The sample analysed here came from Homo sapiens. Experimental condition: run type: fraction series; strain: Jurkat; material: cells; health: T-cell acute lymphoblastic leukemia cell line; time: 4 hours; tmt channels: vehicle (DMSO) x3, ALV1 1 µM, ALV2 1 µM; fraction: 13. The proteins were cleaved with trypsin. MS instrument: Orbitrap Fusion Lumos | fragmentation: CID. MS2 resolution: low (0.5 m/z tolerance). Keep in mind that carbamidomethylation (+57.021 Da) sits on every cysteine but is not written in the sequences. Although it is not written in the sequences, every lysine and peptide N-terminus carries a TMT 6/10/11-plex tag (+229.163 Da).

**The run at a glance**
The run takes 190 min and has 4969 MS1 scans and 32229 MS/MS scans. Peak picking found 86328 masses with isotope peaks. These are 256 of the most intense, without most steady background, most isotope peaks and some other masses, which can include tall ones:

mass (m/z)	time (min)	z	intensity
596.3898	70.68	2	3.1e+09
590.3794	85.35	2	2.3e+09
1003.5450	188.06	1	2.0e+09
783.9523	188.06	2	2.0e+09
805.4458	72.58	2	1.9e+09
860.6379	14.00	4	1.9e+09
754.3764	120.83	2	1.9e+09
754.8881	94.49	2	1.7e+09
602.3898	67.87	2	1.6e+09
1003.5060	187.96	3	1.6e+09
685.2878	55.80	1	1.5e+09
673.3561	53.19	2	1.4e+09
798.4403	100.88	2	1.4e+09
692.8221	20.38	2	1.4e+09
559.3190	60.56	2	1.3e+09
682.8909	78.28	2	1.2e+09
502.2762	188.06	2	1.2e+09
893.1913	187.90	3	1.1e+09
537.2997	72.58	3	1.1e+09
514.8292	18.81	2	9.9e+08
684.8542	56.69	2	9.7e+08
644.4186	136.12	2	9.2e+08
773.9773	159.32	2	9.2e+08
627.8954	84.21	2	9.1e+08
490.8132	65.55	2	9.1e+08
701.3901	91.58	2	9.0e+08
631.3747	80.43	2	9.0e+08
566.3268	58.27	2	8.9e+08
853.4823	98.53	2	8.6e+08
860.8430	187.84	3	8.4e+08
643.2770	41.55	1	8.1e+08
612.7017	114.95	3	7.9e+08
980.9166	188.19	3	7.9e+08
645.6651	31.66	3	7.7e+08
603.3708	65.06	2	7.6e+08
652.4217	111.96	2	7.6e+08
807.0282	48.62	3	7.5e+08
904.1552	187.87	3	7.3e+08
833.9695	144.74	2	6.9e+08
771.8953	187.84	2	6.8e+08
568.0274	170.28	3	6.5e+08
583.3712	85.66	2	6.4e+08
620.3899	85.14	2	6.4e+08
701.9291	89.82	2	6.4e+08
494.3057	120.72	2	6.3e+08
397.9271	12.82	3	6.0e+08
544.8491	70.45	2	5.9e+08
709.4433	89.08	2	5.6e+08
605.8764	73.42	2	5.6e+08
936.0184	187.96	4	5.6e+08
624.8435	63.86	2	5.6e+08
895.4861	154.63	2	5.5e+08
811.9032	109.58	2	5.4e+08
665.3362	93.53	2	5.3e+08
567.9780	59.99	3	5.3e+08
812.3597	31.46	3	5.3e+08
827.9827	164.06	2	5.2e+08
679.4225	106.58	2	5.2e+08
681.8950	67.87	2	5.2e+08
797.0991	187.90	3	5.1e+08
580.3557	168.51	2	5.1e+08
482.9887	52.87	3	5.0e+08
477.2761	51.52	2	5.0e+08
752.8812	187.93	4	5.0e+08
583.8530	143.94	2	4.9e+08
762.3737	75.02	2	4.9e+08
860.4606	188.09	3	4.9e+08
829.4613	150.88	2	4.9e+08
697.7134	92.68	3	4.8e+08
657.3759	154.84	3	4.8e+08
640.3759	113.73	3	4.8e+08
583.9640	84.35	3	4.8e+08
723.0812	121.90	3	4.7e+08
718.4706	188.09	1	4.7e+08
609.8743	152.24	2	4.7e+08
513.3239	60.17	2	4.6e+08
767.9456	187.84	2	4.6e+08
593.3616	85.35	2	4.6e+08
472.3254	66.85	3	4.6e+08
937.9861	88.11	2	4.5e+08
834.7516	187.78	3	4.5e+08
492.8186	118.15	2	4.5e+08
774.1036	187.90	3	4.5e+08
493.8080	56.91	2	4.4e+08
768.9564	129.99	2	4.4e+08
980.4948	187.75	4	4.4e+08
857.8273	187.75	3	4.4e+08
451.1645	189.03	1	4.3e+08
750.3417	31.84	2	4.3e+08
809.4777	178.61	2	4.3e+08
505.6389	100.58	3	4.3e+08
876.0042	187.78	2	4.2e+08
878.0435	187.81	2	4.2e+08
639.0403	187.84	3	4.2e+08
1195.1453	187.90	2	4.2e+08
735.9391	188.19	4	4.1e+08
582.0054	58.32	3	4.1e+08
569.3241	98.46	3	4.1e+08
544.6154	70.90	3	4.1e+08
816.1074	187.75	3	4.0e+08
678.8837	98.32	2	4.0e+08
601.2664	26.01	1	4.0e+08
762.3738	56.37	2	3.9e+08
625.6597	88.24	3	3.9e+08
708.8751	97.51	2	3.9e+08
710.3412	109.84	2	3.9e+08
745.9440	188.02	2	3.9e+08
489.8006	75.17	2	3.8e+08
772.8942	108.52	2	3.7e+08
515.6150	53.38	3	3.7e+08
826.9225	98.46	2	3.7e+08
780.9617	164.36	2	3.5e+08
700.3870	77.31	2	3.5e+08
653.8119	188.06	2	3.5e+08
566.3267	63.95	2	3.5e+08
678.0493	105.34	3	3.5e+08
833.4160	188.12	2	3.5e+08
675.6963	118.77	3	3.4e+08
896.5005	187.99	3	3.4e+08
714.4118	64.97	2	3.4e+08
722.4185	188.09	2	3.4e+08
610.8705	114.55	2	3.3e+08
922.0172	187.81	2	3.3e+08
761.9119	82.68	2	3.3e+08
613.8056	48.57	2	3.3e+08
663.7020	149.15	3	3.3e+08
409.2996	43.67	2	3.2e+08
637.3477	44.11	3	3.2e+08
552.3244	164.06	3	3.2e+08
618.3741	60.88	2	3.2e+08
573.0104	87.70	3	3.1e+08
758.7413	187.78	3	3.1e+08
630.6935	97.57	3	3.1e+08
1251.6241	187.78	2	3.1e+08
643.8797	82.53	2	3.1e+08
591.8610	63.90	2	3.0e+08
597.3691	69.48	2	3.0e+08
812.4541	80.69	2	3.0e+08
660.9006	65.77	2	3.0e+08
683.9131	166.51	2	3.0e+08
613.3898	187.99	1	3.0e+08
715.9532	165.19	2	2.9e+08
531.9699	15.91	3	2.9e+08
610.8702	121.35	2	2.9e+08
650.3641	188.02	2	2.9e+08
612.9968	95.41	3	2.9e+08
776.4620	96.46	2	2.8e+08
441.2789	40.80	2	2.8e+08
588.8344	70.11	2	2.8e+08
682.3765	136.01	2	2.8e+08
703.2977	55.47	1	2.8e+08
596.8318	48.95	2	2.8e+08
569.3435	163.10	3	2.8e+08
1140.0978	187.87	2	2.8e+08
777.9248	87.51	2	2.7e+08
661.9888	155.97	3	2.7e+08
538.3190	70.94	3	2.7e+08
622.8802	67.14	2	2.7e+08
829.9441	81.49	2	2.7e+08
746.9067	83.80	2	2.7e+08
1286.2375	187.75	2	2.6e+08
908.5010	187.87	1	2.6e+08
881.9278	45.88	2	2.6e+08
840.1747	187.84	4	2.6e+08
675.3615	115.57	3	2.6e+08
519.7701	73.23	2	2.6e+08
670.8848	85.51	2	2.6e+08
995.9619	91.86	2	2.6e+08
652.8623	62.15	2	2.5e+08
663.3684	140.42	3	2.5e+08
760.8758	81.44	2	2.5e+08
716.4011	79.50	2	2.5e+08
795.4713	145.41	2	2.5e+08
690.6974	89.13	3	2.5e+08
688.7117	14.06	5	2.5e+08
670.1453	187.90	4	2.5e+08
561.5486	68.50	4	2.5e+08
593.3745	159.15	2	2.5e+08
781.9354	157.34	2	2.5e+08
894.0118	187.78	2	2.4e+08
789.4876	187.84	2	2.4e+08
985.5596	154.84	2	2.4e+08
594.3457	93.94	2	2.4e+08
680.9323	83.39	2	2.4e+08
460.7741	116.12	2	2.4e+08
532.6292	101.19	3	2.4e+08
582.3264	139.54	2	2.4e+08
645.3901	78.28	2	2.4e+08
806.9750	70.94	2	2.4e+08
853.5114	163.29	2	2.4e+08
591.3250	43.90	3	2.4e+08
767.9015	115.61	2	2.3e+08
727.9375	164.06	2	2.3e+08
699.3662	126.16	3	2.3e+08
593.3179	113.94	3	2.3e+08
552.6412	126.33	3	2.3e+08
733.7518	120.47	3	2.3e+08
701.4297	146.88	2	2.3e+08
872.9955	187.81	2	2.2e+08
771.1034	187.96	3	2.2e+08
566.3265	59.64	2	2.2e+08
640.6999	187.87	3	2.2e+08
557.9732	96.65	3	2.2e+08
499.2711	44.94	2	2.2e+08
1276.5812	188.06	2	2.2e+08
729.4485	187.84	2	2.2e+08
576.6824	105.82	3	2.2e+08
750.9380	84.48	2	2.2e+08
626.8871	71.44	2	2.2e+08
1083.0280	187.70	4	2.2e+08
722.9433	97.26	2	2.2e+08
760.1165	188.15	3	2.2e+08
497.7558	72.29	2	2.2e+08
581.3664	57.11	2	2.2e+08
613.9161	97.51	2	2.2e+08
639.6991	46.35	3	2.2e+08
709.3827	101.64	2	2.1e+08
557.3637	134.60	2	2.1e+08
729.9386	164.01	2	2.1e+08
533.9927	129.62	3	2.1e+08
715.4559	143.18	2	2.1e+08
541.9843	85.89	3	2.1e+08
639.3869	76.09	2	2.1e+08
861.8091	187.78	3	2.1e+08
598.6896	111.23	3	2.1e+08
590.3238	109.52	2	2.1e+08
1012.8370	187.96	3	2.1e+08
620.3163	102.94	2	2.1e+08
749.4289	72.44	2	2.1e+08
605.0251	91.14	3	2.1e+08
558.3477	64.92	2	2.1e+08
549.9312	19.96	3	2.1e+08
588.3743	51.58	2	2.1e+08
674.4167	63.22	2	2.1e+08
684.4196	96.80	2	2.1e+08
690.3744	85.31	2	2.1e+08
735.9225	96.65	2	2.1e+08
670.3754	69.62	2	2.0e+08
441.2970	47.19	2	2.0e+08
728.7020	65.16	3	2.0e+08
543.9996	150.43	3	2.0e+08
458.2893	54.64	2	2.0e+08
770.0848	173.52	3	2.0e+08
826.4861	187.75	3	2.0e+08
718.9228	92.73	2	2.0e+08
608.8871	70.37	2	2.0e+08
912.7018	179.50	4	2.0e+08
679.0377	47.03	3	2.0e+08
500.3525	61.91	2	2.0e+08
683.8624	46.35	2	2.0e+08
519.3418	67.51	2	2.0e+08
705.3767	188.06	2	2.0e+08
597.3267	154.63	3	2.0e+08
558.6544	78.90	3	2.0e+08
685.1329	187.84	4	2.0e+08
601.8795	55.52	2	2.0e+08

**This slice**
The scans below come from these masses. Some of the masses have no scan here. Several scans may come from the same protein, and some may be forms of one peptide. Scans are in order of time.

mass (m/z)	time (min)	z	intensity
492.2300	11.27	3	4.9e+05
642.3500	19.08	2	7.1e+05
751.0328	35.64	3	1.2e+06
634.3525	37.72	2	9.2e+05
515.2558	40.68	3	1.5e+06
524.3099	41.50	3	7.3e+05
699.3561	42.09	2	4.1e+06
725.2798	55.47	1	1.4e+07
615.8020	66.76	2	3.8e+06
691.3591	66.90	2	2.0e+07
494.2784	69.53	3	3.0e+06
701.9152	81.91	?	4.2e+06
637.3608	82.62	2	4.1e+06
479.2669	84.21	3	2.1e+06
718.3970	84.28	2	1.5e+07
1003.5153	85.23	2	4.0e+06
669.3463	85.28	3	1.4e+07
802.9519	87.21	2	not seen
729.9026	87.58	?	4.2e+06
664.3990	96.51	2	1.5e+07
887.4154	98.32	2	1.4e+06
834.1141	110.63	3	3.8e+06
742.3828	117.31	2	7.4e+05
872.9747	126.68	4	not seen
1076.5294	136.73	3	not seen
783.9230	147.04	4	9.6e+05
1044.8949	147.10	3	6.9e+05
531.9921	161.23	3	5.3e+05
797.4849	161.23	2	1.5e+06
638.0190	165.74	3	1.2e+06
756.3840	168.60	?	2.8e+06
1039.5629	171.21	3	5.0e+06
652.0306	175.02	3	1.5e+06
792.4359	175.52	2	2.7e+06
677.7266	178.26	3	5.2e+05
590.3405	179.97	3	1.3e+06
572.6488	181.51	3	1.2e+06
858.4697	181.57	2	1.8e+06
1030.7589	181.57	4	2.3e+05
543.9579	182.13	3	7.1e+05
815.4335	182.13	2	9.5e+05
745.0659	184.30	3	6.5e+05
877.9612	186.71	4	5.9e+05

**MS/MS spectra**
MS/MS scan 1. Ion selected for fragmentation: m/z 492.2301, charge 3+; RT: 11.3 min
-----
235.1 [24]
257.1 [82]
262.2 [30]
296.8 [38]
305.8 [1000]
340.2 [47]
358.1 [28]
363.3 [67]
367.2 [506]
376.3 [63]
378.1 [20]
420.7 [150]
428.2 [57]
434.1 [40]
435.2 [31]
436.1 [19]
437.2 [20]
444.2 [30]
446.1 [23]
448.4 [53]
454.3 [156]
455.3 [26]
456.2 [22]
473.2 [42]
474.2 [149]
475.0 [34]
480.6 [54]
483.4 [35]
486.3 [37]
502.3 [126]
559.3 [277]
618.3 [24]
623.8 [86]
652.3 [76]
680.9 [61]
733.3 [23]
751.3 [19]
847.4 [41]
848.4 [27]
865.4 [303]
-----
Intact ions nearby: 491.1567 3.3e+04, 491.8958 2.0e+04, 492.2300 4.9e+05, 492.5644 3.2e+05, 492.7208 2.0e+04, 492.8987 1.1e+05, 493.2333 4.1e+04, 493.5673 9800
Call: unknown

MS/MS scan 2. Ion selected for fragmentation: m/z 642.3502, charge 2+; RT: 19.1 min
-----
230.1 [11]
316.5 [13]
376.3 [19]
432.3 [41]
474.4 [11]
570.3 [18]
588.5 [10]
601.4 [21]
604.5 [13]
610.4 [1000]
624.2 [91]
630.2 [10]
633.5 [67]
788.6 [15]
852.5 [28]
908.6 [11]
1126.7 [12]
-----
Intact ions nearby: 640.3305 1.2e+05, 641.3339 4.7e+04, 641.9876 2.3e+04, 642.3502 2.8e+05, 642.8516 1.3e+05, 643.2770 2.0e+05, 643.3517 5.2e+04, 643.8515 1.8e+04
Call: SDTVM[+15.9949]EK (confidence 90%)
Protein: Abasic site processing protein HMCES (HMCES, Q96FZ2)
Annotation:
376.3,y_1
852.5,y_5
432.3,b_2
633.5,precursor-H2O++

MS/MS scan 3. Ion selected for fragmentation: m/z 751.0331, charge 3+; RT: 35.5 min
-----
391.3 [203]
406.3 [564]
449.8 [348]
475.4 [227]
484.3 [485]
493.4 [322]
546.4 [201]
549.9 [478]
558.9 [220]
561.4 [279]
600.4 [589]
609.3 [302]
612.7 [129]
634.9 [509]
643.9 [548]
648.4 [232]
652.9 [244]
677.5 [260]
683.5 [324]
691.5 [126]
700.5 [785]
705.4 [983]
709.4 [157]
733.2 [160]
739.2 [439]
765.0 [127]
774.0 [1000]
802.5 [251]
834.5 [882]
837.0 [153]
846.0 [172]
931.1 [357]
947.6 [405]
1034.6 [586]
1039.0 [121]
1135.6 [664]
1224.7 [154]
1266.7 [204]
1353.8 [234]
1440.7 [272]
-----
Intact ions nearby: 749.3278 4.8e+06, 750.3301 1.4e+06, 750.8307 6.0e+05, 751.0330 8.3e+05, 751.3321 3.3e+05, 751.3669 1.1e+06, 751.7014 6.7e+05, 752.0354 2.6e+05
Call: SAASHQSSMTSLEGSGISER (confidence 99%)
Protein: Microtubule organization protein AKNA (AKNA, Q7Z591)
Annotation:
391.3,y_3
561.4,y_5
648.4,y_6
705.4,y_7
834.5,y_8
947.6,y_9
1034.6,y_10
1135.6,y_11
1266.7,y_12
1353.8,y_13
677.5,y_13++
1440.7,y_14
546.4,b_4
683.5,b_5
406.3,b_6++
449.8,b_7++
493.4,b_8++
558.9,b_9++
609.3,b_10++
652.9,b_11++
709.4,b_12++
774.0,b_13++
802.5,b_14++
846.0,b_15++
931.1,b_17++
1039.0,b_19++
600.4,b_10-H2O++
643.9,b_11-H2O++
700.5,b_12-H2O++
765.0,b_13-H2O++
837.0,b_15-H2O++

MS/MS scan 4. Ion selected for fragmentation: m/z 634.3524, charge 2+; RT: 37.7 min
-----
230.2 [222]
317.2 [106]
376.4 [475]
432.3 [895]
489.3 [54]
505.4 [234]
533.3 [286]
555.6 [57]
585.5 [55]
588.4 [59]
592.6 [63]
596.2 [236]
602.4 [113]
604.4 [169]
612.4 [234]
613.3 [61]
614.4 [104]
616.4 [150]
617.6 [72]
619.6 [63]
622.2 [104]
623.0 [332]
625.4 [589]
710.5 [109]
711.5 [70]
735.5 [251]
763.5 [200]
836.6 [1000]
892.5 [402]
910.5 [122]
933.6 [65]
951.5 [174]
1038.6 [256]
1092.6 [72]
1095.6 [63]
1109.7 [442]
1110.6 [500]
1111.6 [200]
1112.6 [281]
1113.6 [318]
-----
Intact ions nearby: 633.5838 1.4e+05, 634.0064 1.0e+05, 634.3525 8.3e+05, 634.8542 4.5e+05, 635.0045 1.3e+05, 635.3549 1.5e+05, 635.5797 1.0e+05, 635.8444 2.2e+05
Compared with scan 2, the neutral mass is about 16.00 Da lighter. Recurring here: that scan's b_2 and y_1. Shifted by that mass: that scan's y_5 to 836.6.
Call: SDTVMEK (confidence 98%)
Protein: Abasic site processing protein HMCES (HMCES, Q96FZ2)
Annotation:
376.4,y_1
735.5,y_4
836.6,y_5
951.5,y_6
317.2,b_1
432.3,b_2
533.3,b_3
763.5,b_5
892.5,b_6
933.6,y_6-H2O
614.4,b_4-H2O
604.4,a_4
505.4,y_2 or a_3
625.4,precursor-H2O++

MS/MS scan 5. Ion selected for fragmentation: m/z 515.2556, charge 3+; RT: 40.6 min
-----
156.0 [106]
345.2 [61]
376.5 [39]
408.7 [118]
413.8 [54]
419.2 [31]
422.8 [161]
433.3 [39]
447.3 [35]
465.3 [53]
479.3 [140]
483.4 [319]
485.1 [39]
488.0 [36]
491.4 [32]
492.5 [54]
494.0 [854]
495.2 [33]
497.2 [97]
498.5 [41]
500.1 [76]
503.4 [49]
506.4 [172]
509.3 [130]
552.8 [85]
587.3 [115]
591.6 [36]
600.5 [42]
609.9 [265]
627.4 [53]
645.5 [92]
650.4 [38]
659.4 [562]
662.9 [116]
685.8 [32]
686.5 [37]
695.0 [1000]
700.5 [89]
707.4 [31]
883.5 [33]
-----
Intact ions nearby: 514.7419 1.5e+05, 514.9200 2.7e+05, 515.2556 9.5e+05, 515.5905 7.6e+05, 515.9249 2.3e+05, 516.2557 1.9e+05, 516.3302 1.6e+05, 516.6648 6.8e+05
Call: DQM[+15.9949]SHLFNVAH (confidence 99%)
Protein: Multifunctional protein CAD (CAD, P27708)
Annotation:
156.0,y_1
587.3,y_5
700.5,y_6
419.2,y_7++
600.5,y_10++
345.2,b_1
707.4,b_4
422.8,b_5++
479.3,b_6++
552.8,b_7++
609.9,b_8++
659.4,b_9++
695.0,b_10++
413.8,b_5-H2O++
650.4,b_9-H2O++
509.3,precursor-H2O+++

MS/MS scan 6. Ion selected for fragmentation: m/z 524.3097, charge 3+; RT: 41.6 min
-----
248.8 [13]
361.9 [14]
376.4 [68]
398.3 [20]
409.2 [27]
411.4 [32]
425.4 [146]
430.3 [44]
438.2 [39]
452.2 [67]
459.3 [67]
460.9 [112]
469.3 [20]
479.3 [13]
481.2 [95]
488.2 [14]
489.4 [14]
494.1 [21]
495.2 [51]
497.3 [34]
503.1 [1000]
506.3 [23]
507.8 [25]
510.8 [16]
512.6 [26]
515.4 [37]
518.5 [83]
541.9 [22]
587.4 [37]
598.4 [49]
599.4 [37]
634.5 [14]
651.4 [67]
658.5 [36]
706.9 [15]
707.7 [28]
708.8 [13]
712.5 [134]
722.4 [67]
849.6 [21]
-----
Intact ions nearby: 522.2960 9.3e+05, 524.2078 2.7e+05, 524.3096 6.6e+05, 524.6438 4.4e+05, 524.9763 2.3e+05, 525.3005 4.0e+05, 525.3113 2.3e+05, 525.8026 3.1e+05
Call: NALALHAQM[+15.9949]K (confidence 99%)
Protein: KAT8 regulatory NSL complex subunit 2 (KANSL2, Q9H9L4)
Annotation:
376.4,y_1
651.4,y_3
722.4,y_4
430.3,y_5++
712.5,b_5
849.6,b_6
425.4,b_6++
460.9,b_7++
598.4,b_9++
506.3,y_2-NH3
518.5,precursor-H2O+++

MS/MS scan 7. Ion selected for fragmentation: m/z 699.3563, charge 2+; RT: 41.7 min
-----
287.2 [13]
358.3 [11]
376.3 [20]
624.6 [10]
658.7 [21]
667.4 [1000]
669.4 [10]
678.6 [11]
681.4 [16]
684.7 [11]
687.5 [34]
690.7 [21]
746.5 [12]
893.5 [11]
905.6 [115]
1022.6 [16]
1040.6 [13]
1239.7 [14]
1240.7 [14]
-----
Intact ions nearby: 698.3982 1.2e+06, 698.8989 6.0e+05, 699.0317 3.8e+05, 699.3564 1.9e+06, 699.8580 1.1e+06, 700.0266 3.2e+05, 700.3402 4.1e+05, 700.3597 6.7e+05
Call: QFQLM[+15.9949]ENSR (confidence 90%)
Protein: PALM2-AKAP2 fusion protein (PALM2AKAP2, Q9Y2D5)
Annotation:
376.3,y_3
746.5,b_4
690.7,precursor-H2O++

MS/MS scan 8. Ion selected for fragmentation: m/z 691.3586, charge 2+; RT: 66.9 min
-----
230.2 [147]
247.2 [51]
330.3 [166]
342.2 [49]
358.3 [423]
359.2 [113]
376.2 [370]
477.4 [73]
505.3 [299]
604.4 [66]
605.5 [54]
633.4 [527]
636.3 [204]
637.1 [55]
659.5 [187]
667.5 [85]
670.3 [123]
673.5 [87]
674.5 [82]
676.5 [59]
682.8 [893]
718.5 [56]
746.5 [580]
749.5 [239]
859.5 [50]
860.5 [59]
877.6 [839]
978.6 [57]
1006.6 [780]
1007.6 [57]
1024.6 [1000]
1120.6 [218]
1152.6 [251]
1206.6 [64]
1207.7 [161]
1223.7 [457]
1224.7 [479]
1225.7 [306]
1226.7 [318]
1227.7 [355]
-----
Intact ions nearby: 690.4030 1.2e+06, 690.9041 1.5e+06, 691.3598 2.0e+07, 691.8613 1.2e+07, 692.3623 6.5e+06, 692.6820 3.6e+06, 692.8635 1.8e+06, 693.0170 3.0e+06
Call: QFQLMENSR (confidence 99%)
Protein: PALM2-AKAP2 fusion protein (PALM2AKAP2, Q9Y2D5)
Annotation:
376.2,y_3
636.3,y_5
749.5,y_6
1024.6,y_8
358.3,b_1
633.4,b_3
746.5,b_4
1006.6,b_6
1120.6,b_7
1207.7,b_8
330.3,a_1
477.4,a_2
718.5,a_4
978.6,a_6
505.3,y_4 or b_2
877.6,y_7 or b_5
682.8,precursor-H2O++
359.2,b_1 isotope
1007.6,b_6 isotope

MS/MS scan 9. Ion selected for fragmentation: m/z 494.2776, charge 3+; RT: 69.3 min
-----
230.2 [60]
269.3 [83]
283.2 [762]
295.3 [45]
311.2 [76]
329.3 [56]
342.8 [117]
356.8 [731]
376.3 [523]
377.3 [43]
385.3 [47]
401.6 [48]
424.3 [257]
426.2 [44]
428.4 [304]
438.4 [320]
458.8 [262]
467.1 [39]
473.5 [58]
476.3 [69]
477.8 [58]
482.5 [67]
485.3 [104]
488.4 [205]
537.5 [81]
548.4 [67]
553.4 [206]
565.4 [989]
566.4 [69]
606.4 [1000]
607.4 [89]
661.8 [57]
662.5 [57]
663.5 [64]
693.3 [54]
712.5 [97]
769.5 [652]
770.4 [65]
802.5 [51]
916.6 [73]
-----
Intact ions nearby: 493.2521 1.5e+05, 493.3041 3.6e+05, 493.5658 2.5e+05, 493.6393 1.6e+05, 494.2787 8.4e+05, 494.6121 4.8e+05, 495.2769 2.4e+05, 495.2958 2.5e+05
Call: VVHFYDDK (confidence 99%)
Protein: KICSTOR subunit 2 (KICS2, Q96MD2)
Annotation:
376.3,y_1
606.4,y_3
769.5,y_4
916.6,y_5
458.8,y_5++
329.3,b_1
428.4,b_2
565.4,b_3
283.2,b_3++
712.5,b_4
356.8,b_4++
438.4,b_5++
553.4,b_7++
537.5,a_3
488.4,precursor-H2O+++
377.3,y_1 isotope
566.4,b_3 isotope
607.4,y_3 isotope
770.4,y_4 isotope

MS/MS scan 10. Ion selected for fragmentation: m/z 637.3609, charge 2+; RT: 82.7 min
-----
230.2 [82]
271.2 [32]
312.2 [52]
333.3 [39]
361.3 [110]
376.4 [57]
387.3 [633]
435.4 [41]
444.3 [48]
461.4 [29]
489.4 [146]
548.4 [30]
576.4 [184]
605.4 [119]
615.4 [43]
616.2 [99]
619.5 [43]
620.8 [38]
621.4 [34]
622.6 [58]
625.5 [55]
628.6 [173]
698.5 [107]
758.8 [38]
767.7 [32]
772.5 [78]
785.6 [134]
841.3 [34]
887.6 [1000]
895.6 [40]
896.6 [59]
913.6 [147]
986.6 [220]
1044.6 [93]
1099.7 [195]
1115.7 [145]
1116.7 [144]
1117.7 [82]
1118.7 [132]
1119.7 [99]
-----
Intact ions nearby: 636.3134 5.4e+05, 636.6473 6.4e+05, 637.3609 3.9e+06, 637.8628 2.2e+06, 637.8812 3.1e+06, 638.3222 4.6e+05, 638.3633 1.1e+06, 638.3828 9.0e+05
Call: MQSPVDVIR (confidence 99%)
Protein: Polypeptide N-acetylgalactosaminyltransferase 12 (GALNT12, Q8IXK2)
Annotation:
387.3,y_3
698.5,y_6
785.6,y_7
913.6,y_8
361.3,b_1
489.4,b_2
576.4,b_3
772.5,b_5
887.6,b_6
986.6,b_7
1099.7,b_8
271.2,y_2-NH3
895.6,y_8-H2O
896.6,y_8-NH3
333.3,a_1
461.4,a_2
548.4,a_3
628.6,precursor-H2O++

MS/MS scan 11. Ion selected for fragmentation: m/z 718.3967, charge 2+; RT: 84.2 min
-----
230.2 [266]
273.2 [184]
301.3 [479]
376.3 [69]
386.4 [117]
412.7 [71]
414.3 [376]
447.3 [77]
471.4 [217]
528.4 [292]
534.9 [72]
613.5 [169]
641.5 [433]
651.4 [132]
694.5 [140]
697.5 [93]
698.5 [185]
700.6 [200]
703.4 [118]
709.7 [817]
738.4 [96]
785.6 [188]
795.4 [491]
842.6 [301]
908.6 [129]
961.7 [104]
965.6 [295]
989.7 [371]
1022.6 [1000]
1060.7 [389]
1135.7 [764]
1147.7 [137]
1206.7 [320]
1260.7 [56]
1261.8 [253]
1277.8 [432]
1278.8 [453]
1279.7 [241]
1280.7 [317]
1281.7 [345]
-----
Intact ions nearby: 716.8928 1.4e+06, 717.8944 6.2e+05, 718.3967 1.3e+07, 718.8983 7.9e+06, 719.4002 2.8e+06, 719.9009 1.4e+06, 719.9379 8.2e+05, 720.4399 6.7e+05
Call: ALGGLGSGFASNR (confidence 99%)
Protein: Multifunctional protein CAD (CAD, P27708)
Annotation:
376.3,y_3
447.3,y_4
651.4,y_6
738.4,y_7
795.4,y_8
908.6,y_9
965.6,y_10
1022.6,y_11
1135.7,y_12
301.3,b_1
414.3,b_2
471.4,b_3
528.4,b_4
641.5,b_5
698.5,b_6
785.6,b_7
842.6,b_8
989.7,b_9
1060.7,b_10
1147.7,b_11
1261.8,b_12
273.2,a_1
386.4,a_2
613.5,a_5
961.7,a_9
709.7,precursor-H2O++

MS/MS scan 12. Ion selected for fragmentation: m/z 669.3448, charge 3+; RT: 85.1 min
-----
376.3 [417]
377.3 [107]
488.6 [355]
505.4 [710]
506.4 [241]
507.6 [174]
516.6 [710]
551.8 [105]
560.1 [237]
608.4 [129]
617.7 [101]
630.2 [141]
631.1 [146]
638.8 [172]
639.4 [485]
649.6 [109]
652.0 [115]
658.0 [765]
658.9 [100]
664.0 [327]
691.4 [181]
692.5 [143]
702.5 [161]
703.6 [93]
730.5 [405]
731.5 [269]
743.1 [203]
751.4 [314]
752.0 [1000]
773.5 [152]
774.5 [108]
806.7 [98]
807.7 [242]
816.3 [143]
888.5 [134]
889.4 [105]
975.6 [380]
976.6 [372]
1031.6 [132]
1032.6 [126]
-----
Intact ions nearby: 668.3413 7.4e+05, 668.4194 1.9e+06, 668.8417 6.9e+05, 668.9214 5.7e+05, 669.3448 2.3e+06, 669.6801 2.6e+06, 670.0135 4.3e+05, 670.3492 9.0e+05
Call: SGSIGAADSPENWEK (confidence 99%)
Protein: Abasic site processing protein HMCES (HMCES, Q96FZ2)
Annotation:
376.3,y_1
505.4,y_2
691.4,y_3
1031.6,y_6
516.6,y_6++
560.1,y_7++
617.7,y_8++
702.5,b_6
888.5,b_8
975.6,b_9
488.6,b_9++
751.4,b_13++
608.4,y_8-H2O++
649.6,b_12-H2O++
773.5,b_7 or y_12++
377.3,y_1 isotope
506.4,y_2 isotope
703.6,b_6 isotope

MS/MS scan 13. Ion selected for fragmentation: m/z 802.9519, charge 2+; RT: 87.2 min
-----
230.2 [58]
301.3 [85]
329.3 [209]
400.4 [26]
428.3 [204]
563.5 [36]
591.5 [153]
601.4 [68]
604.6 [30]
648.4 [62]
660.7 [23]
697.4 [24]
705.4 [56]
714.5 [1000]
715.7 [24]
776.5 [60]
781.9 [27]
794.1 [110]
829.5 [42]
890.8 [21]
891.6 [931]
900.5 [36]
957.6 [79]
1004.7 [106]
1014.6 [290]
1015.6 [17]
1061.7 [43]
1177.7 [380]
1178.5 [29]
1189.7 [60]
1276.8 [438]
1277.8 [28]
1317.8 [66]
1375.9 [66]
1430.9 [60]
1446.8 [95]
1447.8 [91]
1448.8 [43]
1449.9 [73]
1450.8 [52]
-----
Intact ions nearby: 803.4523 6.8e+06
Call: VVYGGADIGQQIR (confidence 99%)
Protein: ATP-dependent RNA helicase DDX3X (DDX3X, O00571) (or a close relative)
Annotation:
601.4,y_5
714.5,y_6
829.5,y_7
900.5,y_8
957.6,y_9
1014.6,y_10
1177.7,y_11
1276.8,y_12
329.3,b_1
428.3,b_2
591.5,b_3
648.4,b_4
705.4,b_5
776.5,b_6
891.6,b_7
1004.7,b_8
1061.7,b_9
1189.7,b_10
1317.8,b_11
1430.9,b_12
697.4,y_6-NH3
301.3,a_1
400.4,a_2
563.5,a_3
794.1,precursor-H2O++
1015.6,y_10 isotope
1178.5,y_11 isotope
1277.8,y_12 isotope

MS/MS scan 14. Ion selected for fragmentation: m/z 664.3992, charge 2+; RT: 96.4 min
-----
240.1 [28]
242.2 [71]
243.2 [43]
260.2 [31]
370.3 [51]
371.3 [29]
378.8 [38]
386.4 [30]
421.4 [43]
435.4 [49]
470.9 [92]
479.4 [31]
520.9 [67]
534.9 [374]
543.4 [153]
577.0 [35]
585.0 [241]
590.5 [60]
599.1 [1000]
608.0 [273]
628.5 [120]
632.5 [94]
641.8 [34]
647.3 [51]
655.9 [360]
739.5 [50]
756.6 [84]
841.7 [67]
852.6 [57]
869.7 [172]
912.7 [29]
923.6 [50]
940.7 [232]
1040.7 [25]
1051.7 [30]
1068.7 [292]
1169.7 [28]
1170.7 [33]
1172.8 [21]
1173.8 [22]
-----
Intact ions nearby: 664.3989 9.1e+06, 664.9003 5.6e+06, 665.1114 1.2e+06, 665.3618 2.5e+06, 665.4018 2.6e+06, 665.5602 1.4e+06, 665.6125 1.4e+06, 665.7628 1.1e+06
Call: RIEQIAQQL (confidence 99%)
Protein: General transcription and DNA repair factor IIH helicase subunit XPD (ERCC2, P18074)
Annotation:
260.2,y_2
386.4,b_1
628.5,b_3
756.6,b_4
378.8,b_4++
869.7,b_5
435.4,b_5++
940.7,b_6
470.9,b_6++
1068.7,b_7
534.9,b_7++
599.1,b_8++
242.2,y_2-H2O
370.3,y_3-H2O
739.5,b_4-NH3
852.6,b_5-NH3
923.6,b_6-NH3
1051.7,b_7-NH3
841.7,a_5
912.7,a_6
1040.7,a_7

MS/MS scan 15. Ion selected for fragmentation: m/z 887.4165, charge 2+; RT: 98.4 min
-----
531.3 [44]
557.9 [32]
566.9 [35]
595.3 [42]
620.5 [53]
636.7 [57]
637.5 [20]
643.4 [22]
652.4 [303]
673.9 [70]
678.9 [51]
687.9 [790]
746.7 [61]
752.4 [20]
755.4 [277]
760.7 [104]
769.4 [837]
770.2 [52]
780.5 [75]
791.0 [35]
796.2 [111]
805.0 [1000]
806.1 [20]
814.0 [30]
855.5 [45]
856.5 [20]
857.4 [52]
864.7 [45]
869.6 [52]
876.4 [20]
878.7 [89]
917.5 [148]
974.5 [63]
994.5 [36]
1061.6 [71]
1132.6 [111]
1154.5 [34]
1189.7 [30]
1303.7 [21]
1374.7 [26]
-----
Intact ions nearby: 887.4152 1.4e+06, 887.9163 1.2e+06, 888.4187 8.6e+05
Call: GYGLCHGSAGNAYAF (confidence 99%)
Protein: Glutathione S-transferase LANCL1 (LANCL1, O43813)
Annotation:
857.4,y_9
994.5,y_10
1154.5,y_11
620.5,b_4
780.5,b_5
917.5,b_6
974.5,b_7
1061.6,b_8
1132.6,b_9
1189.7,b_10
1303.7,b_11
652.4,b_11++
1374.7,b_12
687.9,b_12++
769.4,b_13++
805.0,b_14++
752.4,a_5
878.7,precursor-H2O++

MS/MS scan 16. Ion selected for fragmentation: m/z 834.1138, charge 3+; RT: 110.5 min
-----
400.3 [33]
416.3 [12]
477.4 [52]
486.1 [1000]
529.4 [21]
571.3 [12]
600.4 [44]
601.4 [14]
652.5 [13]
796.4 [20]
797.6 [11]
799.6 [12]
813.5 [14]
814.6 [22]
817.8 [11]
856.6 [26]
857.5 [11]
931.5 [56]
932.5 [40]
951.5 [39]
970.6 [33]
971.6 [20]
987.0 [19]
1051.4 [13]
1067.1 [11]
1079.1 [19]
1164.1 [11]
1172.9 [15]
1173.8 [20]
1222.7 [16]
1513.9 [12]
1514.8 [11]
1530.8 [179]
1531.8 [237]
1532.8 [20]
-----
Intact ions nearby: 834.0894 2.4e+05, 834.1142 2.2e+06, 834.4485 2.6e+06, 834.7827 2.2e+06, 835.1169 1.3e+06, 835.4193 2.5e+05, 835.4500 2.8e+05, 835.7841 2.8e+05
Call: DALAPPQANGGPPDPGFLRPQR (confidence 90%)
Protein: Myotubularin-related protein 5 (SBF1, O95248)
Annotation:
400.3,y_3
970.6,y_8
486.1,y_8++
951.5,y_18++
416.3,b_2
529.4,b_3
600.4,b_4
1530.8,b_14
814.6,b_15++
856.6,y_7-NH3
601.4,b_4 isotope
857.5,y_7-NH3 isotope
971.6,y_8 isotope

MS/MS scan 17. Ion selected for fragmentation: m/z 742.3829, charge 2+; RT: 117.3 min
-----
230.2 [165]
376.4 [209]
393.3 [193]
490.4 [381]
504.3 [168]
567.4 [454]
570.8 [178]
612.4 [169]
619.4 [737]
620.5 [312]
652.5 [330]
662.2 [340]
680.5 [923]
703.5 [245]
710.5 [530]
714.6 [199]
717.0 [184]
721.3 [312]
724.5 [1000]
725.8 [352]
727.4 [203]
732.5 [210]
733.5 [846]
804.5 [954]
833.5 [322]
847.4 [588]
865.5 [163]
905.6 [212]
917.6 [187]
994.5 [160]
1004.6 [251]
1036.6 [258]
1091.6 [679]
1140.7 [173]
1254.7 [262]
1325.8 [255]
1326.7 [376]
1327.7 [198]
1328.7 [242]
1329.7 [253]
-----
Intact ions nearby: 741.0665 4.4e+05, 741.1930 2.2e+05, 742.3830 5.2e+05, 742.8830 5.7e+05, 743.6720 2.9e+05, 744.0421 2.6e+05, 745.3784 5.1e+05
Call: YSSIPQMWSR (confidence 99%)
Protein: C-myc promoter-binding protein (DENND4A, Q7Z401)
Annotation:
804.5,y_6
917.6,y_7
1004.6,y_8
1091.6,y_9
393.3,b_1
567.4,b_3
680.5,b_4
905.6,b_6
1036.6,b_7
733.5,precursor-H2O++

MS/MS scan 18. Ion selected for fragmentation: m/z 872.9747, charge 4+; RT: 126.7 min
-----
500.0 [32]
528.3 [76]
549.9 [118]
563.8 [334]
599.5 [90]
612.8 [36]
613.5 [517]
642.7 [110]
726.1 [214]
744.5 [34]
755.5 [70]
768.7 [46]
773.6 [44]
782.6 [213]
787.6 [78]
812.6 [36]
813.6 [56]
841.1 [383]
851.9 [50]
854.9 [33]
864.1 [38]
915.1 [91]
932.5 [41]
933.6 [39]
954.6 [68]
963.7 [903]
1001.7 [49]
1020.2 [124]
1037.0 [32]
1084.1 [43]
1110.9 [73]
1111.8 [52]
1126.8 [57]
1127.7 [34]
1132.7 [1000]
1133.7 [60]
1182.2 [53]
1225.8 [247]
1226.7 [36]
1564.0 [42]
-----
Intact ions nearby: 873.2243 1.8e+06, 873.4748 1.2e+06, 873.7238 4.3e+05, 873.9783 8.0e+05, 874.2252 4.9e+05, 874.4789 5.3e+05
Call: KWPQGAVPQLPPSAPATSEMTTTPERPR (confidence 90%)
Protein: Multifunctional protein CAD (CAD, P27708)
Annotation:
787.6,y_14++
915.1,y_17++
963.7,y_18++
642.7,y_18+++
1020.2,y_19++
1132.7,y_21++
1182.2,y_22++
773.6,b_2
500.0,b_4++
528.3,b_5++
1126.8,b_6
563.8,b_6++
1225.8,b_7
613.5,b_7++
726.1,b_9++
1564.0,b_10
782.6,b_10++
954.6,y_18-H2O++
1127.7,b_6 isotope
1226.7,b_7 isotope

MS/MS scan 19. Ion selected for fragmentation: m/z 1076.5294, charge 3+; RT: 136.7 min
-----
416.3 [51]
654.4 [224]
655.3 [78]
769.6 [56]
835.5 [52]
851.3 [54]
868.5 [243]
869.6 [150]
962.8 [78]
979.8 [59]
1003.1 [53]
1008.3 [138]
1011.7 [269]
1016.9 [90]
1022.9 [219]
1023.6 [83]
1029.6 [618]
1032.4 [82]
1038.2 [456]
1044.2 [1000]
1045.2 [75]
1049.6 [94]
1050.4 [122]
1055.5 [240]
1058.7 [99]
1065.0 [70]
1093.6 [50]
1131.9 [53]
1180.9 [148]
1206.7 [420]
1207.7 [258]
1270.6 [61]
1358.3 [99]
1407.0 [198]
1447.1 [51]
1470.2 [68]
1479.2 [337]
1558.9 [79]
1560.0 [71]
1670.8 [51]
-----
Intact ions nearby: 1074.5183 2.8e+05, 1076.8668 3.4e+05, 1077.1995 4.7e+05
Call: WPQGAVPQLPPSAPATS[+79.9663]EM[+15.9949]TTTPERPR (confidence 30%); alternatively WPQGAVPQLPPSAPATSEM[+15.9949]TTT[+79.9663]PERPR (confidence 25%); alternatively WPQGAVPQLPPSAPATSEM[+15.9949]T[+79.9663]TTPERPR (confidence 10%); alternatively WPQGAVPQLPPSAPATSEM[+15.9949]TT[+79.9663]TPERPR (confidence 10%)
Localization is not certain.
Protein: Multifunctional protein CAD (CAD, P27708), if the peptide is right
Annotation for the first candidate:
654.4,y_5
835.5,y_14++
1011.7,y_18++
1180.9,y_21++
1358.3,y_25++
1407.0,y_26++
416.3,b_1
769.6,b_5
868.5,b_6
1093.6,b_8
1206.7,b_9
1558.9,b_13
1479.2,b_25++
1131.9,y_21-H3PO4++
1044.2,precursor-H3PO4+++
655.3,y_5 isotope
869.6,b_6 isotope
1207.7,b_9 isotope
1560.0,b_13 isotope

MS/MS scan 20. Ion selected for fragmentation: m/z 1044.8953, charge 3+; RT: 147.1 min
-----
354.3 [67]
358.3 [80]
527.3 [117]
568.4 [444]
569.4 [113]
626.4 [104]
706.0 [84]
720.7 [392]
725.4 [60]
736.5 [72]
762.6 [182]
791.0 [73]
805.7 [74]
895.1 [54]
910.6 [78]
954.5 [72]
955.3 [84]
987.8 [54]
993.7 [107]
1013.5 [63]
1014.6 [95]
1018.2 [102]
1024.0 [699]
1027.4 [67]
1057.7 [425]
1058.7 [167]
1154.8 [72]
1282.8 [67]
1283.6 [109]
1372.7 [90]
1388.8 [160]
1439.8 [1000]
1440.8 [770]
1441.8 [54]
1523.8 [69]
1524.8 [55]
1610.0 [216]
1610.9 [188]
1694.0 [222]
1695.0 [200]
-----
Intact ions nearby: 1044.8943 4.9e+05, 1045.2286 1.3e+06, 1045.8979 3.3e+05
Call: QPIPASSM[+15.9949]PQQIGIPTSSLTQVVHSAGR (confidence 90%)
Protein: Serine/threonine-protein kinase WNK1 (WNK1, Q9H4A3)
Annotation:
527.3,y_5
626.4,y_6
725.4,y_7
954.5,y_9
1439.8,y_14
720.7,y_14++
1610.0,y_16
805.7,y_16++
1283.6,y_25++
358.3,b_1
568.4,b_3
736.5,b_5
910.6,b_7
1057.7,b_8
1282.8,b_10
706.0,b_11++
1523.8,b_12
762.6,b_12++
791.0,b_13++
1694.0,b_14
569.4,b_3 isotope
1058.7,b_8 isotope
1440.8,y_14 isotope
1524.8,b_12 isotope
1610.9,y_16 isotope
1695.0,b_14 isotope

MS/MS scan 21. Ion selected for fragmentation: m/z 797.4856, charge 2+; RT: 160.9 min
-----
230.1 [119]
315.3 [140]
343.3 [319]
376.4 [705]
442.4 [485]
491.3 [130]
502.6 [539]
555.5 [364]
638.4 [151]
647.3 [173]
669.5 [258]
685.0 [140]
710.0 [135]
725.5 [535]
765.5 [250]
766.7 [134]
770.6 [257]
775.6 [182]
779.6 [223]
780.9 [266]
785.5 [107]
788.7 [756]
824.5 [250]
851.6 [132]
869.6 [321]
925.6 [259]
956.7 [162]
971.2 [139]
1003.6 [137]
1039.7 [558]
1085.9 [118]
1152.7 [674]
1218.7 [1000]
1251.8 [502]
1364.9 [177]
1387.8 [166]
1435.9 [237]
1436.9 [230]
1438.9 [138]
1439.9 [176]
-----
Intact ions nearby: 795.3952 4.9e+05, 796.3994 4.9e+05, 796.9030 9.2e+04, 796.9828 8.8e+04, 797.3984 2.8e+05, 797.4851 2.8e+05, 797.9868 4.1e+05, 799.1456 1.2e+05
Call: LVINTVSFDK (confidence 99%)
Protein: ER degradation-enhancing alpha-mannosidase-like protein 1 (EDEM1, Q92611)
Annotation:
376.4,y_1
491.3,y_2
638.4,y_3
725.5,y_4
824.5,y_5
925.6,y_6
1039.7,y_7
1152.7,y_8
1251.8,y_9
343.3,b_1
442.4,b_2
555.5,b_3
669.5,b_4
770.6,b_5
869.6,b_6
956.7,b_7
1218.7,b_9
851.6,b_6-H2O
315.3,a_1
788.7,precursor-H2O++

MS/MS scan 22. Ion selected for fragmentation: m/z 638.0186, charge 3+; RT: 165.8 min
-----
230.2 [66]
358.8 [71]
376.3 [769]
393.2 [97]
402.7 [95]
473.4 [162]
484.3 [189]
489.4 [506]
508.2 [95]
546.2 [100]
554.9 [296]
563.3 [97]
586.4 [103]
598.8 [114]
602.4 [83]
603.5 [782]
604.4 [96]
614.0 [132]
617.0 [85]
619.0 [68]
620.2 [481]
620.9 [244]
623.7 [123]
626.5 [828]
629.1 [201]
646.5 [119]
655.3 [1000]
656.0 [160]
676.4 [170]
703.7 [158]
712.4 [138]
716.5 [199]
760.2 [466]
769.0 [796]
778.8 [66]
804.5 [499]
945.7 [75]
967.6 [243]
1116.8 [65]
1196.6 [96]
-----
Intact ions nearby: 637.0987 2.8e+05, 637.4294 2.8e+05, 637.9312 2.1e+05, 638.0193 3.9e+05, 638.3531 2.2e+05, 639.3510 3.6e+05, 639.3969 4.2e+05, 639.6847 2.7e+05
Call: WM[+15.9949]IQYNN[+0.9840]LNLK (confidence 60%); alternatively WM[+15.9949]IQYN[+0.9840]NLNLK (confidence 40%)
Localization is not certain.
Protein: C-1-tetrahydrofolate synthase, cytoplasmic (MTHFD1, P11586)
Annotation for the first candidate:
376.3,y_1
489.4,y_2
603.5,y_3
716.5,y_4
358.8,y_4++
945.7,y_6
473.4,y_6++
554.9,y_7++
619.0,y_8++
563.3,b_2
676.4,b_3
804.5,b_4
967.6,b_5
484.3,b_5++
1196.6,b_7
598.8,b_7++
655.3,b_8++
712.4,b_9++
769.0,b_10++
586.4,y_3-NH3
646.5,b_8-H2O++
760.2,b_10-H2O++
604.4,y_3 isotope

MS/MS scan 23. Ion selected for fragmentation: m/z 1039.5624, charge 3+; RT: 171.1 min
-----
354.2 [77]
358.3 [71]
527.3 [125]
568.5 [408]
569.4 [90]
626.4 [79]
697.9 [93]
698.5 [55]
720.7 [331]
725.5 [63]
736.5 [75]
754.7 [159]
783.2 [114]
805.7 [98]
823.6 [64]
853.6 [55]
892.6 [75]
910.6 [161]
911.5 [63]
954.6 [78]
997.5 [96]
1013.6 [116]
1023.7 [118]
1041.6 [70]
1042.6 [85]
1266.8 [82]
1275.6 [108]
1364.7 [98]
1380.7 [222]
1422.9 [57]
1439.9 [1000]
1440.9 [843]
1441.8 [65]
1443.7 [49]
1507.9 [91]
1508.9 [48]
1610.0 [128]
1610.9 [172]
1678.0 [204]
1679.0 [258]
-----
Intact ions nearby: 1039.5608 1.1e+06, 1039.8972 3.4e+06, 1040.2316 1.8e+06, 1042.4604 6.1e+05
Against scan 20, the neutral mass is about 16.00 Da lighter. The peaks in common include that scan's y_5, y_6, y_7, y_9, y_14, y_14++, y_16 and y_16++. Moved by the same mass, divided by the ion's charge: that scan's b_8 to 1041.6, b_10 to 1266.8, b_11++ to 697.9, b_12 to 1507.9, b_12++ to 754.7.
Call: QPIPASSMPQQIGIPTSSLTQVVHSAGR (confidence 99%)
Protein: Serine/threonine-protein kinase WNK1 (WNK1, Q9H4A3)
Annotation:
527.3,y_5
626.4,y_6
725.5,y_7
853.6,y_8
954.6,y_9
1439.9,y_14
720.7,y_14++
1610.0,y_16
805.7,y_16++
1275.6,y_25++
1380.7,y_27++
358.3,b_1
568.5,b_3
736.5,b_5
823.6,b_6
910.6,b_7
1041.6,b_8
1266.8,b_10
697.9,b_11++
1507.9,b_12
754.7,b_12++
783.2,b_13++
1678.0,b_14
1364.7,b_24++
1443.7,b_26++
1422.9,y_14-NH3
892.6,b_7-H2O
1023.7,b_8-H2O
1013.6,a_8
569.4,b_3 isotope
911.5,b_7 isotope
1440.9,y_14 isotope
1508.9,b_12 isotope
1679.0,b_14 isotope

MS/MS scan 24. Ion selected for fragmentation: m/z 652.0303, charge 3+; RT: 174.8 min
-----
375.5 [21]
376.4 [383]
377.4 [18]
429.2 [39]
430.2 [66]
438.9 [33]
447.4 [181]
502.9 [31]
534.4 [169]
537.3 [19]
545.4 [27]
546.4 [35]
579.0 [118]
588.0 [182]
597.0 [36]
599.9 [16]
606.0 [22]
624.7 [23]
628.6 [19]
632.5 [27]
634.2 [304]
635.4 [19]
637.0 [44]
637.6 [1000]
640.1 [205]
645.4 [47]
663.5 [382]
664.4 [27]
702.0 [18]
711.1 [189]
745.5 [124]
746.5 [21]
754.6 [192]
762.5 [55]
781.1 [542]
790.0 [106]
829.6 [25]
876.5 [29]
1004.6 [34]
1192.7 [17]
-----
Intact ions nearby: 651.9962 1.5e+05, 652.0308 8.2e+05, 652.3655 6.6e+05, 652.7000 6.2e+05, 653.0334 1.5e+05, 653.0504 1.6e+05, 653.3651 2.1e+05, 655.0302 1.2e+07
Call: TVAMLMQSTVESAK (confidence 99%)
Protein: C-1-tetrahydrofolate synthase, cytoplasmic (MTHFD1, P11586)
Annotation:
376.4,y_1
447.4,y_2
534.4,y_3
663.5,y_4
762.5,y_5
632.5,b_4
876.5,b_6
1004.6,b_7
502.9,b_7++
546.4,b_8++
1192.7,b_9
711.1,b_11++
754.6,b_12++
790.0,b_13++
645.4,y_4-H2O
588.0,b_9-H2O++
637.6,b_10-H2O++
781.1,b_13-H2O++
377.4,y_1 isotope
664.4,y_4 isotope

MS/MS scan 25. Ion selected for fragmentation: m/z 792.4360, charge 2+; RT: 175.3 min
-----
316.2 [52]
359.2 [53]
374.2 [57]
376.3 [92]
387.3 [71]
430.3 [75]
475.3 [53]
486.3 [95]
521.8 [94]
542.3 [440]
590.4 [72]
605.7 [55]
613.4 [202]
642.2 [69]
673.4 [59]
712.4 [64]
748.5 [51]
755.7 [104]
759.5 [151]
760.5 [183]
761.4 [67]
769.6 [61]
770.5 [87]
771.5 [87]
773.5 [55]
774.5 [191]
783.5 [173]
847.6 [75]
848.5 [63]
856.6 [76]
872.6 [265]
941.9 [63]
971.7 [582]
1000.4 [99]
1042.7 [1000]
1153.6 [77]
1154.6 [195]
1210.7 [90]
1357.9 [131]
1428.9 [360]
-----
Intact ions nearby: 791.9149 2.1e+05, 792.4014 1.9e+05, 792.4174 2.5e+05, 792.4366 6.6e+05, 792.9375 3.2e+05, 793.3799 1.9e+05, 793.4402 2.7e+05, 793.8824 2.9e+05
Call: EELSALVAPAFAH (confidence 99%)
Protein: Multifunctional protein CAD (CAD, P27708)
Annotation:
374.2,y_3
542.3,y_5
613.4,y_6
712.4,y_7
359.2,b_1
759.5,b_5
872.6,b_6
971.7,b_7
1042.7,b_8
1210.7,b_10
1357.9,b_11
1428.9,b_12
783.5,precursor-H2O++

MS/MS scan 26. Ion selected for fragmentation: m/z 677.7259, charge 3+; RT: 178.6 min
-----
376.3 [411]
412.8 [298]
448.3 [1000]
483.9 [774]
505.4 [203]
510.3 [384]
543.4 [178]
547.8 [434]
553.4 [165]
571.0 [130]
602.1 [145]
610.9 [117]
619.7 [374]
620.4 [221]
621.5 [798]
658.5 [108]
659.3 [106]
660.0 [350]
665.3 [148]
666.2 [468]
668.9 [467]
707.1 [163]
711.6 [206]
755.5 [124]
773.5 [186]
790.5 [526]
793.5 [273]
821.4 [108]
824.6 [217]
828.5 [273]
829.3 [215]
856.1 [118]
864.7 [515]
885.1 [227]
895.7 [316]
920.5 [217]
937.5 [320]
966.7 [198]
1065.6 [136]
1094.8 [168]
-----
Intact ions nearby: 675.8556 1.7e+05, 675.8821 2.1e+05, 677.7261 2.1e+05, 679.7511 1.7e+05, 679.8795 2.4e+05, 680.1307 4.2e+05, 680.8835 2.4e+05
Call: VTIPALAAQFNGNEK (confidence 99%)
Protein: SH2 domain-containing adapter protein B (SHB, Q15464)
Annotation:
376.3,y_1
505.4,y_2
790.5,y_5
937.5,y_6
1065.6,y_7
543.4,b_3
711.6,b_5
824.6,b_6
412.8,b_6++
895.7,b_7
448.3,b_7++
966.7,b_8
483.9,b_8++
1094.8,b_9
547.8,b_9++
621.5,b_10++
707.1,b_12++
828.5,b_14++
658.5,y_4-H2O
773.5,y_5-NH3
920.5,y_6-NH3

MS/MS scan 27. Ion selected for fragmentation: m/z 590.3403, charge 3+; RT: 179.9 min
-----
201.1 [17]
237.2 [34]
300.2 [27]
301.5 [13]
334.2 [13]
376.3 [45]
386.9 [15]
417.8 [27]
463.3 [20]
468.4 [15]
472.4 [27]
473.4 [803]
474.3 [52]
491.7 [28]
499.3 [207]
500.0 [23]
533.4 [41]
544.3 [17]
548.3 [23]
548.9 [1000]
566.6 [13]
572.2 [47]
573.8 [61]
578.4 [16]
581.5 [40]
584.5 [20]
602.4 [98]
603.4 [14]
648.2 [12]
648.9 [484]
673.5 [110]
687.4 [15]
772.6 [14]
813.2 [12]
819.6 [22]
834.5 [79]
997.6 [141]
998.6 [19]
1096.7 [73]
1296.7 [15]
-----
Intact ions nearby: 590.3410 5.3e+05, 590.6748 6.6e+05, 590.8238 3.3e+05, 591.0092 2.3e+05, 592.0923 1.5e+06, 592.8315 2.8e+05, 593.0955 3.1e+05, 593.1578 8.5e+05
Call: VVQMFYVAEPK (confidence 99%)
Protein: BLOC-2 complex member HPS3 (HPS3, Q969F9)
Annotation:
376.3,y_1
473.4,y_2
237.2,y_2++
602.4,y_3
673.5,y_4
772.6,y_5
687.4,b_4
834.5,b_5
417.8,b_5++
997.6,b_6
499.3,b_6++
1096.7,b_7
548.9,b_7++
1296.7,b_9
648.9,b_9++
474.3,y_2 isotope
603.4,y_3 isotope
998.6,b_6 isotope

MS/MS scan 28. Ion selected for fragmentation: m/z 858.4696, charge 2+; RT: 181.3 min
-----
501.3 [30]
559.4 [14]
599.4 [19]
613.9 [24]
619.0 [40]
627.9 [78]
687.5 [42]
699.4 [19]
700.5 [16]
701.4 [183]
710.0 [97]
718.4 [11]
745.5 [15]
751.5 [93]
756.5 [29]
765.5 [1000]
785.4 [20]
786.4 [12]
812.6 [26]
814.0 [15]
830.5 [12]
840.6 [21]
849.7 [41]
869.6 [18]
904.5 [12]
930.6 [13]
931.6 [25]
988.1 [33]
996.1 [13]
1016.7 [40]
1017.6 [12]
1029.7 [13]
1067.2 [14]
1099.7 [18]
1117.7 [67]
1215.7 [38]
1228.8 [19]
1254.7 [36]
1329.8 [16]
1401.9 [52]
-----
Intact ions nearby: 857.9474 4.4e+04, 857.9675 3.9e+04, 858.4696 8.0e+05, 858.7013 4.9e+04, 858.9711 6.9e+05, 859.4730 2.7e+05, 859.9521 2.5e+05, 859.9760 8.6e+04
Call: ASLPTLGFTHFQPA (confidence 99%)
Protein: Adenylosuccinate lyase (ADSL, P30566)
Annotation:
599.4,y_5
1215.7,y_11
501.3,b_3
812.6,b_6
869.6,b_7
1016.7,b_8
1117.7,b_9
1254.7,b_10
627.9,b_10++
1401.9,b_11
701.4,b_11++
765.5,b_12++
849.7,precursor-H2O++

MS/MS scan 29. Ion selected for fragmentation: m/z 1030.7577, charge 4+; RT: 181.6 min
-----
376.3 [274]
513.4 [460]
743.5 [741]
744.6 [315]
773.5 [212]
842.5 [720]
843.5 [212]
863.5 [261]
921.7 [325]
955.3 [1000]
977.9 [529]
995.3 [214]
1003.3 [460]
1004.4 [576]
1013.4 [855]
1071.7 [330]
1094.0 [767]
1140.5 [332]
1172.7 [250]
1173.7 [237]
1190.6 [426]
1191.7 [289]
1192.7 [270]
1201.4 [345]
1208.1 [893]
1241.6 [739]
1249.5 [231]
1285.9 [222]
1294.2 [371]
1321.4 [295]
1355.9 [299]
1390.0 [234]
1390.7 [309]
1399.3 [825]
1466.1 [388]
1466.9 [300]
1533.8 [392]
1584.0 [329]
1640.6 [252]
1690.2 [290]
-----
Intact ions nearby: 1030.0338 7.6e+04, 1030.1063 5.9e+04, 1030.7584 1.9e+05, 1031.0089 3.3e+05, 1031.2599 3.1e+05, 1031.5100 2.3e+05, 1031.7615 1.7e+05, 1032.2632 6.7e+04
Call: DLWEQTSTPFVWGTTHYSDNNSPASNIVTEHK (confidence 90%)
Protein: Gametocyte-specific factor 1 (GTSF1, Q8WW33)
Annotation:
376.3,y_1
513.4,y_2
743.5,y_4
842.5,y_5
921.7,y_15++
1003.3,y_16++
1071.7,y_17++
1201.4,y_20++
1294.2,y_21++
863.5,y_21+++
1466.1,y_24++
977.9,y_24+++
773.5,b_4
1190.6,b_8
1533.8,b_11
1140.5,b_17++
1390.0,b_22-H2O++
1172.7,y_19++ or b_8-H2O
744.6,y_4 isotope
843.5,y_5 isotope
1191.7,b_8 isotope

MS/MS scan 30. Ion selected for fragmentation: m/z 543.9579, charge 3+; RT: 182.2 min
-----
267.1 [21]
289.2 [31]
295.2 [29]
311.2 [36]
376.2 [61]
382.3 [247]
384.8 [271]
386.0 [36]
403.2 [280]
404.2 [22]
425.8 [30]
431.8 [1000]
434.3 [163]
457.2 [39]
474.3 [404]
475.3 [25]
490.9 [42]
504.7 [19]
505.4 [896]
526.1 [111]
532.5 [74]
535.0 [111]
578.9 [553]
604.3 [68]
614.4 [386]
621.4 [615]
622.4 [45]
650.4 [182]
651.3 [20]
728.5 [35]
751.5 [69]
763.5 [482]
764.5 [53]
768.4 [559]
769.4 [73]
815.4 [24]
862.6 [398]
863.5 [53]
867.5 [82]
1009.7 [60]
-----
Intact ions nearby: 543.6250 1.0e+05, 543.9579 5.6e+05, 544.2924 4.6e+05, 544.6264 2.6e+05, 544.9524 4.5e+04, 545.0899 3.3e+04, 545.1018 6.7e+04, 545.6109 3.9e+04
Call: DYAAIVFFANNR (confidence 99%)
Protein: Acidic fibroblast growth factor intracellular-binding protein (FIBP, O43427)
Annotation:
289.2,y_2
403.2,y_3
474.3,y_4
621.4,y_5
311.2,y_5++
768.4,y_6
384.8,y_6++
867.5,y_7
434.3,y_7++
490.9,y_8++
526.1,y_9++
650.4,b_4
763.5,b_5
382.3,b_5++
862.6,b_6
431.8,b_6++
1009.7,b_7
505.4,b_7++
578.9,b_8++
614.4,b_9++
728.5,b_11++
457.2,y_4-NH3
604.3,y_5-NH3
404.2,y_3 isotope
475.3,y_4 isotope
651.3,b_4 isotope
764.5,b_5 isotope
769.4,y_6 isotope
863.5,b_6 isotope

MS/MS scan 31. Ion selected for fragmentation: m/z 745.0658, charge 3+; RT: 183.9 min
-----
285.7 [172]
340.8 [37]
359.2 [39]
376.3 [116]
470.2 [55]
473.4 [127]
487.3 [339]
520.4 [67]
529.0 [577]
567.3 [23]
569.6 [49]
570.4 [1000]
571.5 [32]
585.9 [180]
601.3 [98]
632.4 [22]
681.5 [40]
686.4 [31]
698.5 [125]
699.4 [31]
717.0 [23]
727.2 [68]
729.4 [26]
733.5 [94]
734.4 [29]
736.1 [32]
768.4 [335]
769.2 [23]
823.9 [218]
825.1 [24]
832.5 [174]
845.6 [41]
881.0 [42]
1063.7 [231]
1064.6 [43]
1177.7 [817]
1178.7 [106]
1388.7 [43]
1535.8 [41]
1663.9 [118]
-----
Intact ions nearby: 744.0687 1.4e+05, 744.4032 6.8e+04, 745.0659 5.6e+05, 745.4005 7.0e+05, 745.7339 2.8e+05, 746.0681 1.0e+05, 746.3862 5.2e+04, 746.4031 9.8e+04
Call: none found

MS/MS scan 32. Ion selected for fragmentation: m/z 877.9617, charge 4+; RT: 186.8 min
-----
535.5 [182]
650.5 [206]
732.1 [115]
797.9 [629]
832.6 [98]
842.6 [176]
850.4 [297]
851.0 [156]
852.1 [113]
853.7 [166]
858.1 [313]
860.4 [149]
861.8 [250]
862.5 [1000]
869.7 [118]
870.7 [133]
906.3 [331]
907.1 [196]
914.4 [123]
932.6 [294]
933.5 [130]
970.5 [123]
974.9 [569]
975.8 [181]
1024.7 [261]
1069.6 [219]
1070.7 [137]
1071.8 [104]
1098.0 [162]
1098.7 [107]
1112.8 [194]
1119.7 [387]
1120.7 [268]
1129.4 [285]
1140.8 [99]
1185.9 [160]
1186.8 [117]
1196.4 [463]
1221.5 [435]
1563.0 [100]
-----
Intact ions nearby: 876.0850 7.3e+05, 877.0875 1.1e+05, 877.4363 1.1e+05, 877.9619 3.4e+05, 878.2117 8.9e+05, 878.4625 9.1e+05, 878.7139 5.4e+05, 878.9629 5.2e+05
Call: LM[+15.9949]QTLEGTPVFVHAGPFANIAHGNSSIIADR (confidence 90%)
Protein: C-1-tetrahydrofolate synthase, cytoplasmic (MTHFD1, P11586)
Annotation:
932.6,y_9
1069.6,y_10
535.5,y_10++
1140.8,y_11
870.7,y_17++
906.3,y_18++
974.9,y_19++
1098.0,y_21++
797.9,y_23+++
832.6,b_5
1119.7,b_8
732.1,b_11++ or y_21+++
850.4,y_25+++ or b_13++
914.4,b_15++ or y_9-H2O
933.5,y_9 isotope
1070.7,y_10 isotope
1120.7,b_8 isotope

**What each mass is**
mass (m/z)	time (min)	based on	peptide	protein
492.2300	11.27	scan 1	no label	-
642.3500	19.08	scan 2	SDTVM[+15.9949]EK	HMCES
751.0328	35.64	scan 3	SAASHQSSMTSLEGSGISER	AKNA
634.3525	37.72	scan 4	SDTVMEK	HMCES
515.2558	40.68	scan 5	DQM[+15.9949]SHLFNVAH	CAD
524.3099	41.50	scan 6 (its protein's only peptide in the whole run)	NALALHAQM[+15.9949]K	KANSL2 (rests on one peptide)
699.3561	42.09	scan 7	QFQLM[+15.9949]ENSR	PALM2AKAP2
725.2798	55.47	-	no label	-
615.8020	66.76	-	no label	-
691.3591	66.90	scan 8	QFQLMENSR	PALM2AKAP2
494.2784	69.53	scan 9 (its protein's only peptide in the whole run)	VVHFYDDK	KICS2 (rests on one peptide)
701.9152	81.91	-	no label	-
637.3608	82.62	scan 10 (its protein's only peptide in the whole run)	MQSPVDVIR	GALNT12 (rests on one peptide)
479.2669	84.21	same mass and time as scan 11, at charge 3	ALGGLGSGFASNR	CAD
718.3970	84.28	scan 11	ALGGLGSGFASNR	CAD
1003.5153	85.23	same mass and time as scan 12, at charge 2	SGSIGAADSPENWEK	HMCES
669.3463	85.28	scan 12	SGSIGAADSPENWEK	HMCES
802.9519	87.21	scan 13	VVYGGADIGQQIR	DDX3X (or a close relative)
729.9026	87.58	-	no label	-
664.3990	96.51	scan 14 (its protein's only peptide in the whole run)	RIEQIAQQL	ERCC2 (rests on one peptide)
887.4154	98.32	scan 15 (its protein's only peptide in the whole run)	GYGLCHGSAGNAYAF	LANCL1 (rests on one peptide)
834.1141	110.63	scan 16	DALAPPQANGGPPDPGFLRPQR	SBF1
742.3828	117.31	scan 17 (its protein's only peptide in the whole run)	YSSIPQMWSR	DENND4A (rests on one peptide)
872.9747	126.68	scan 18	KWPQGAVPQLPPSAPATSEMTTTPERPR	CAD
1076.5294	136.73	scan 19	WPQGAVPQLPPSAPATS[+79.9663]EM[+15.9949]TTTPERPR (only a guess)	CAD, if the peptide is right
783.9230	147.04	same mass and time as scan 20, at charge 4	QPIPASSM[+15.9949]PQQIGIPTSSLTQVVHSAGR	WNK1
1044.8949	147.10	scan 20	QPIPASSM[+15.9949]PQQIGIPTSSLTQVVHSAGR	WNK1
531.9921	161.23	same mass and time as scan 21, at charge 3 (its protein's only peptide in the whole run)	LVINTVSFDK	EDEM1 (rests on one peptide)
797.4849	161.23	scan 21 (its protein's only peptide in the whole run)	LVINTVSFDK	EDEM1 (rests on one peptide)
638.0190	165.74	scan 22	WM[+15.9949]IQYNN[+0.9840]LNLK (site uncertain)	MTHFD1
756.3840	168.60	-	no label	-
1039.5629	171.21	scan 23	QPIPASSMPQQIGIPTSSLTQVVHSAGR	WNK1
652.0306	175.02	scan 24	TVAMLMQSTVESAK	MTHFD1
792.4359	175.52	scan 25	EELSALVAPAFAH	CAD
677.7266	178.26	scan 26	VTIPALAAQFNGNEK	SHB
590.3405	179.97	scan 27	VVQMFYVAEPK	HPS3
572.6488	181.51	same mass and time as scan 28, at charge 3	ASLPTLGFTHFQPA	ADSL
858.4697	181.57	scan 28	ASLPTLGFTHFQPA	ADSL
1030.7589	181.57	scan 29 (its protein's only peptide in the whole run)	DLWEQTSTPFVWGTTHYSDNNSPASNIVTEHK	GTSF1 (rests on one peptide)
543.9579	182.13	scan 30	DYAAIVFFANNR	FIBP
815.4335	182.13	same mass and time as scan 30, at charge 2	DYAAIVFFANNR	FIBP
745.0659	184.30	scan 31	no label	-
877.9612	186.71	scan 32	LM[+15.9949]QTLEGTPVFVHAGPFANIAHGNSSIIADR	MTHFD1

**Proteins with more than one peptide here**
- Scans 2, 4 and 12: 2 peptides of Abasic site processing protein HMCES (HMCES, Q96FZ2). These scans cover residues 99-105 and 152-166 of its 354 residues.
- Scans 5, 11, 18 and 25: 4 peptides of Multifunctional protein CAD (CAD, P27708). These scans cover residues 559-584, 1811-1838 and 1935-1945 of its 2225 residues. Scan 19 may belong here too.
- Scans 22, 24 and 32: 3 peptides of C-1-tetrahydrofolate synthase, cytoplasmic (MTHFD1, P11586). These scans cover residues 279-292, 303-313 and 623-653 of its 935 residues.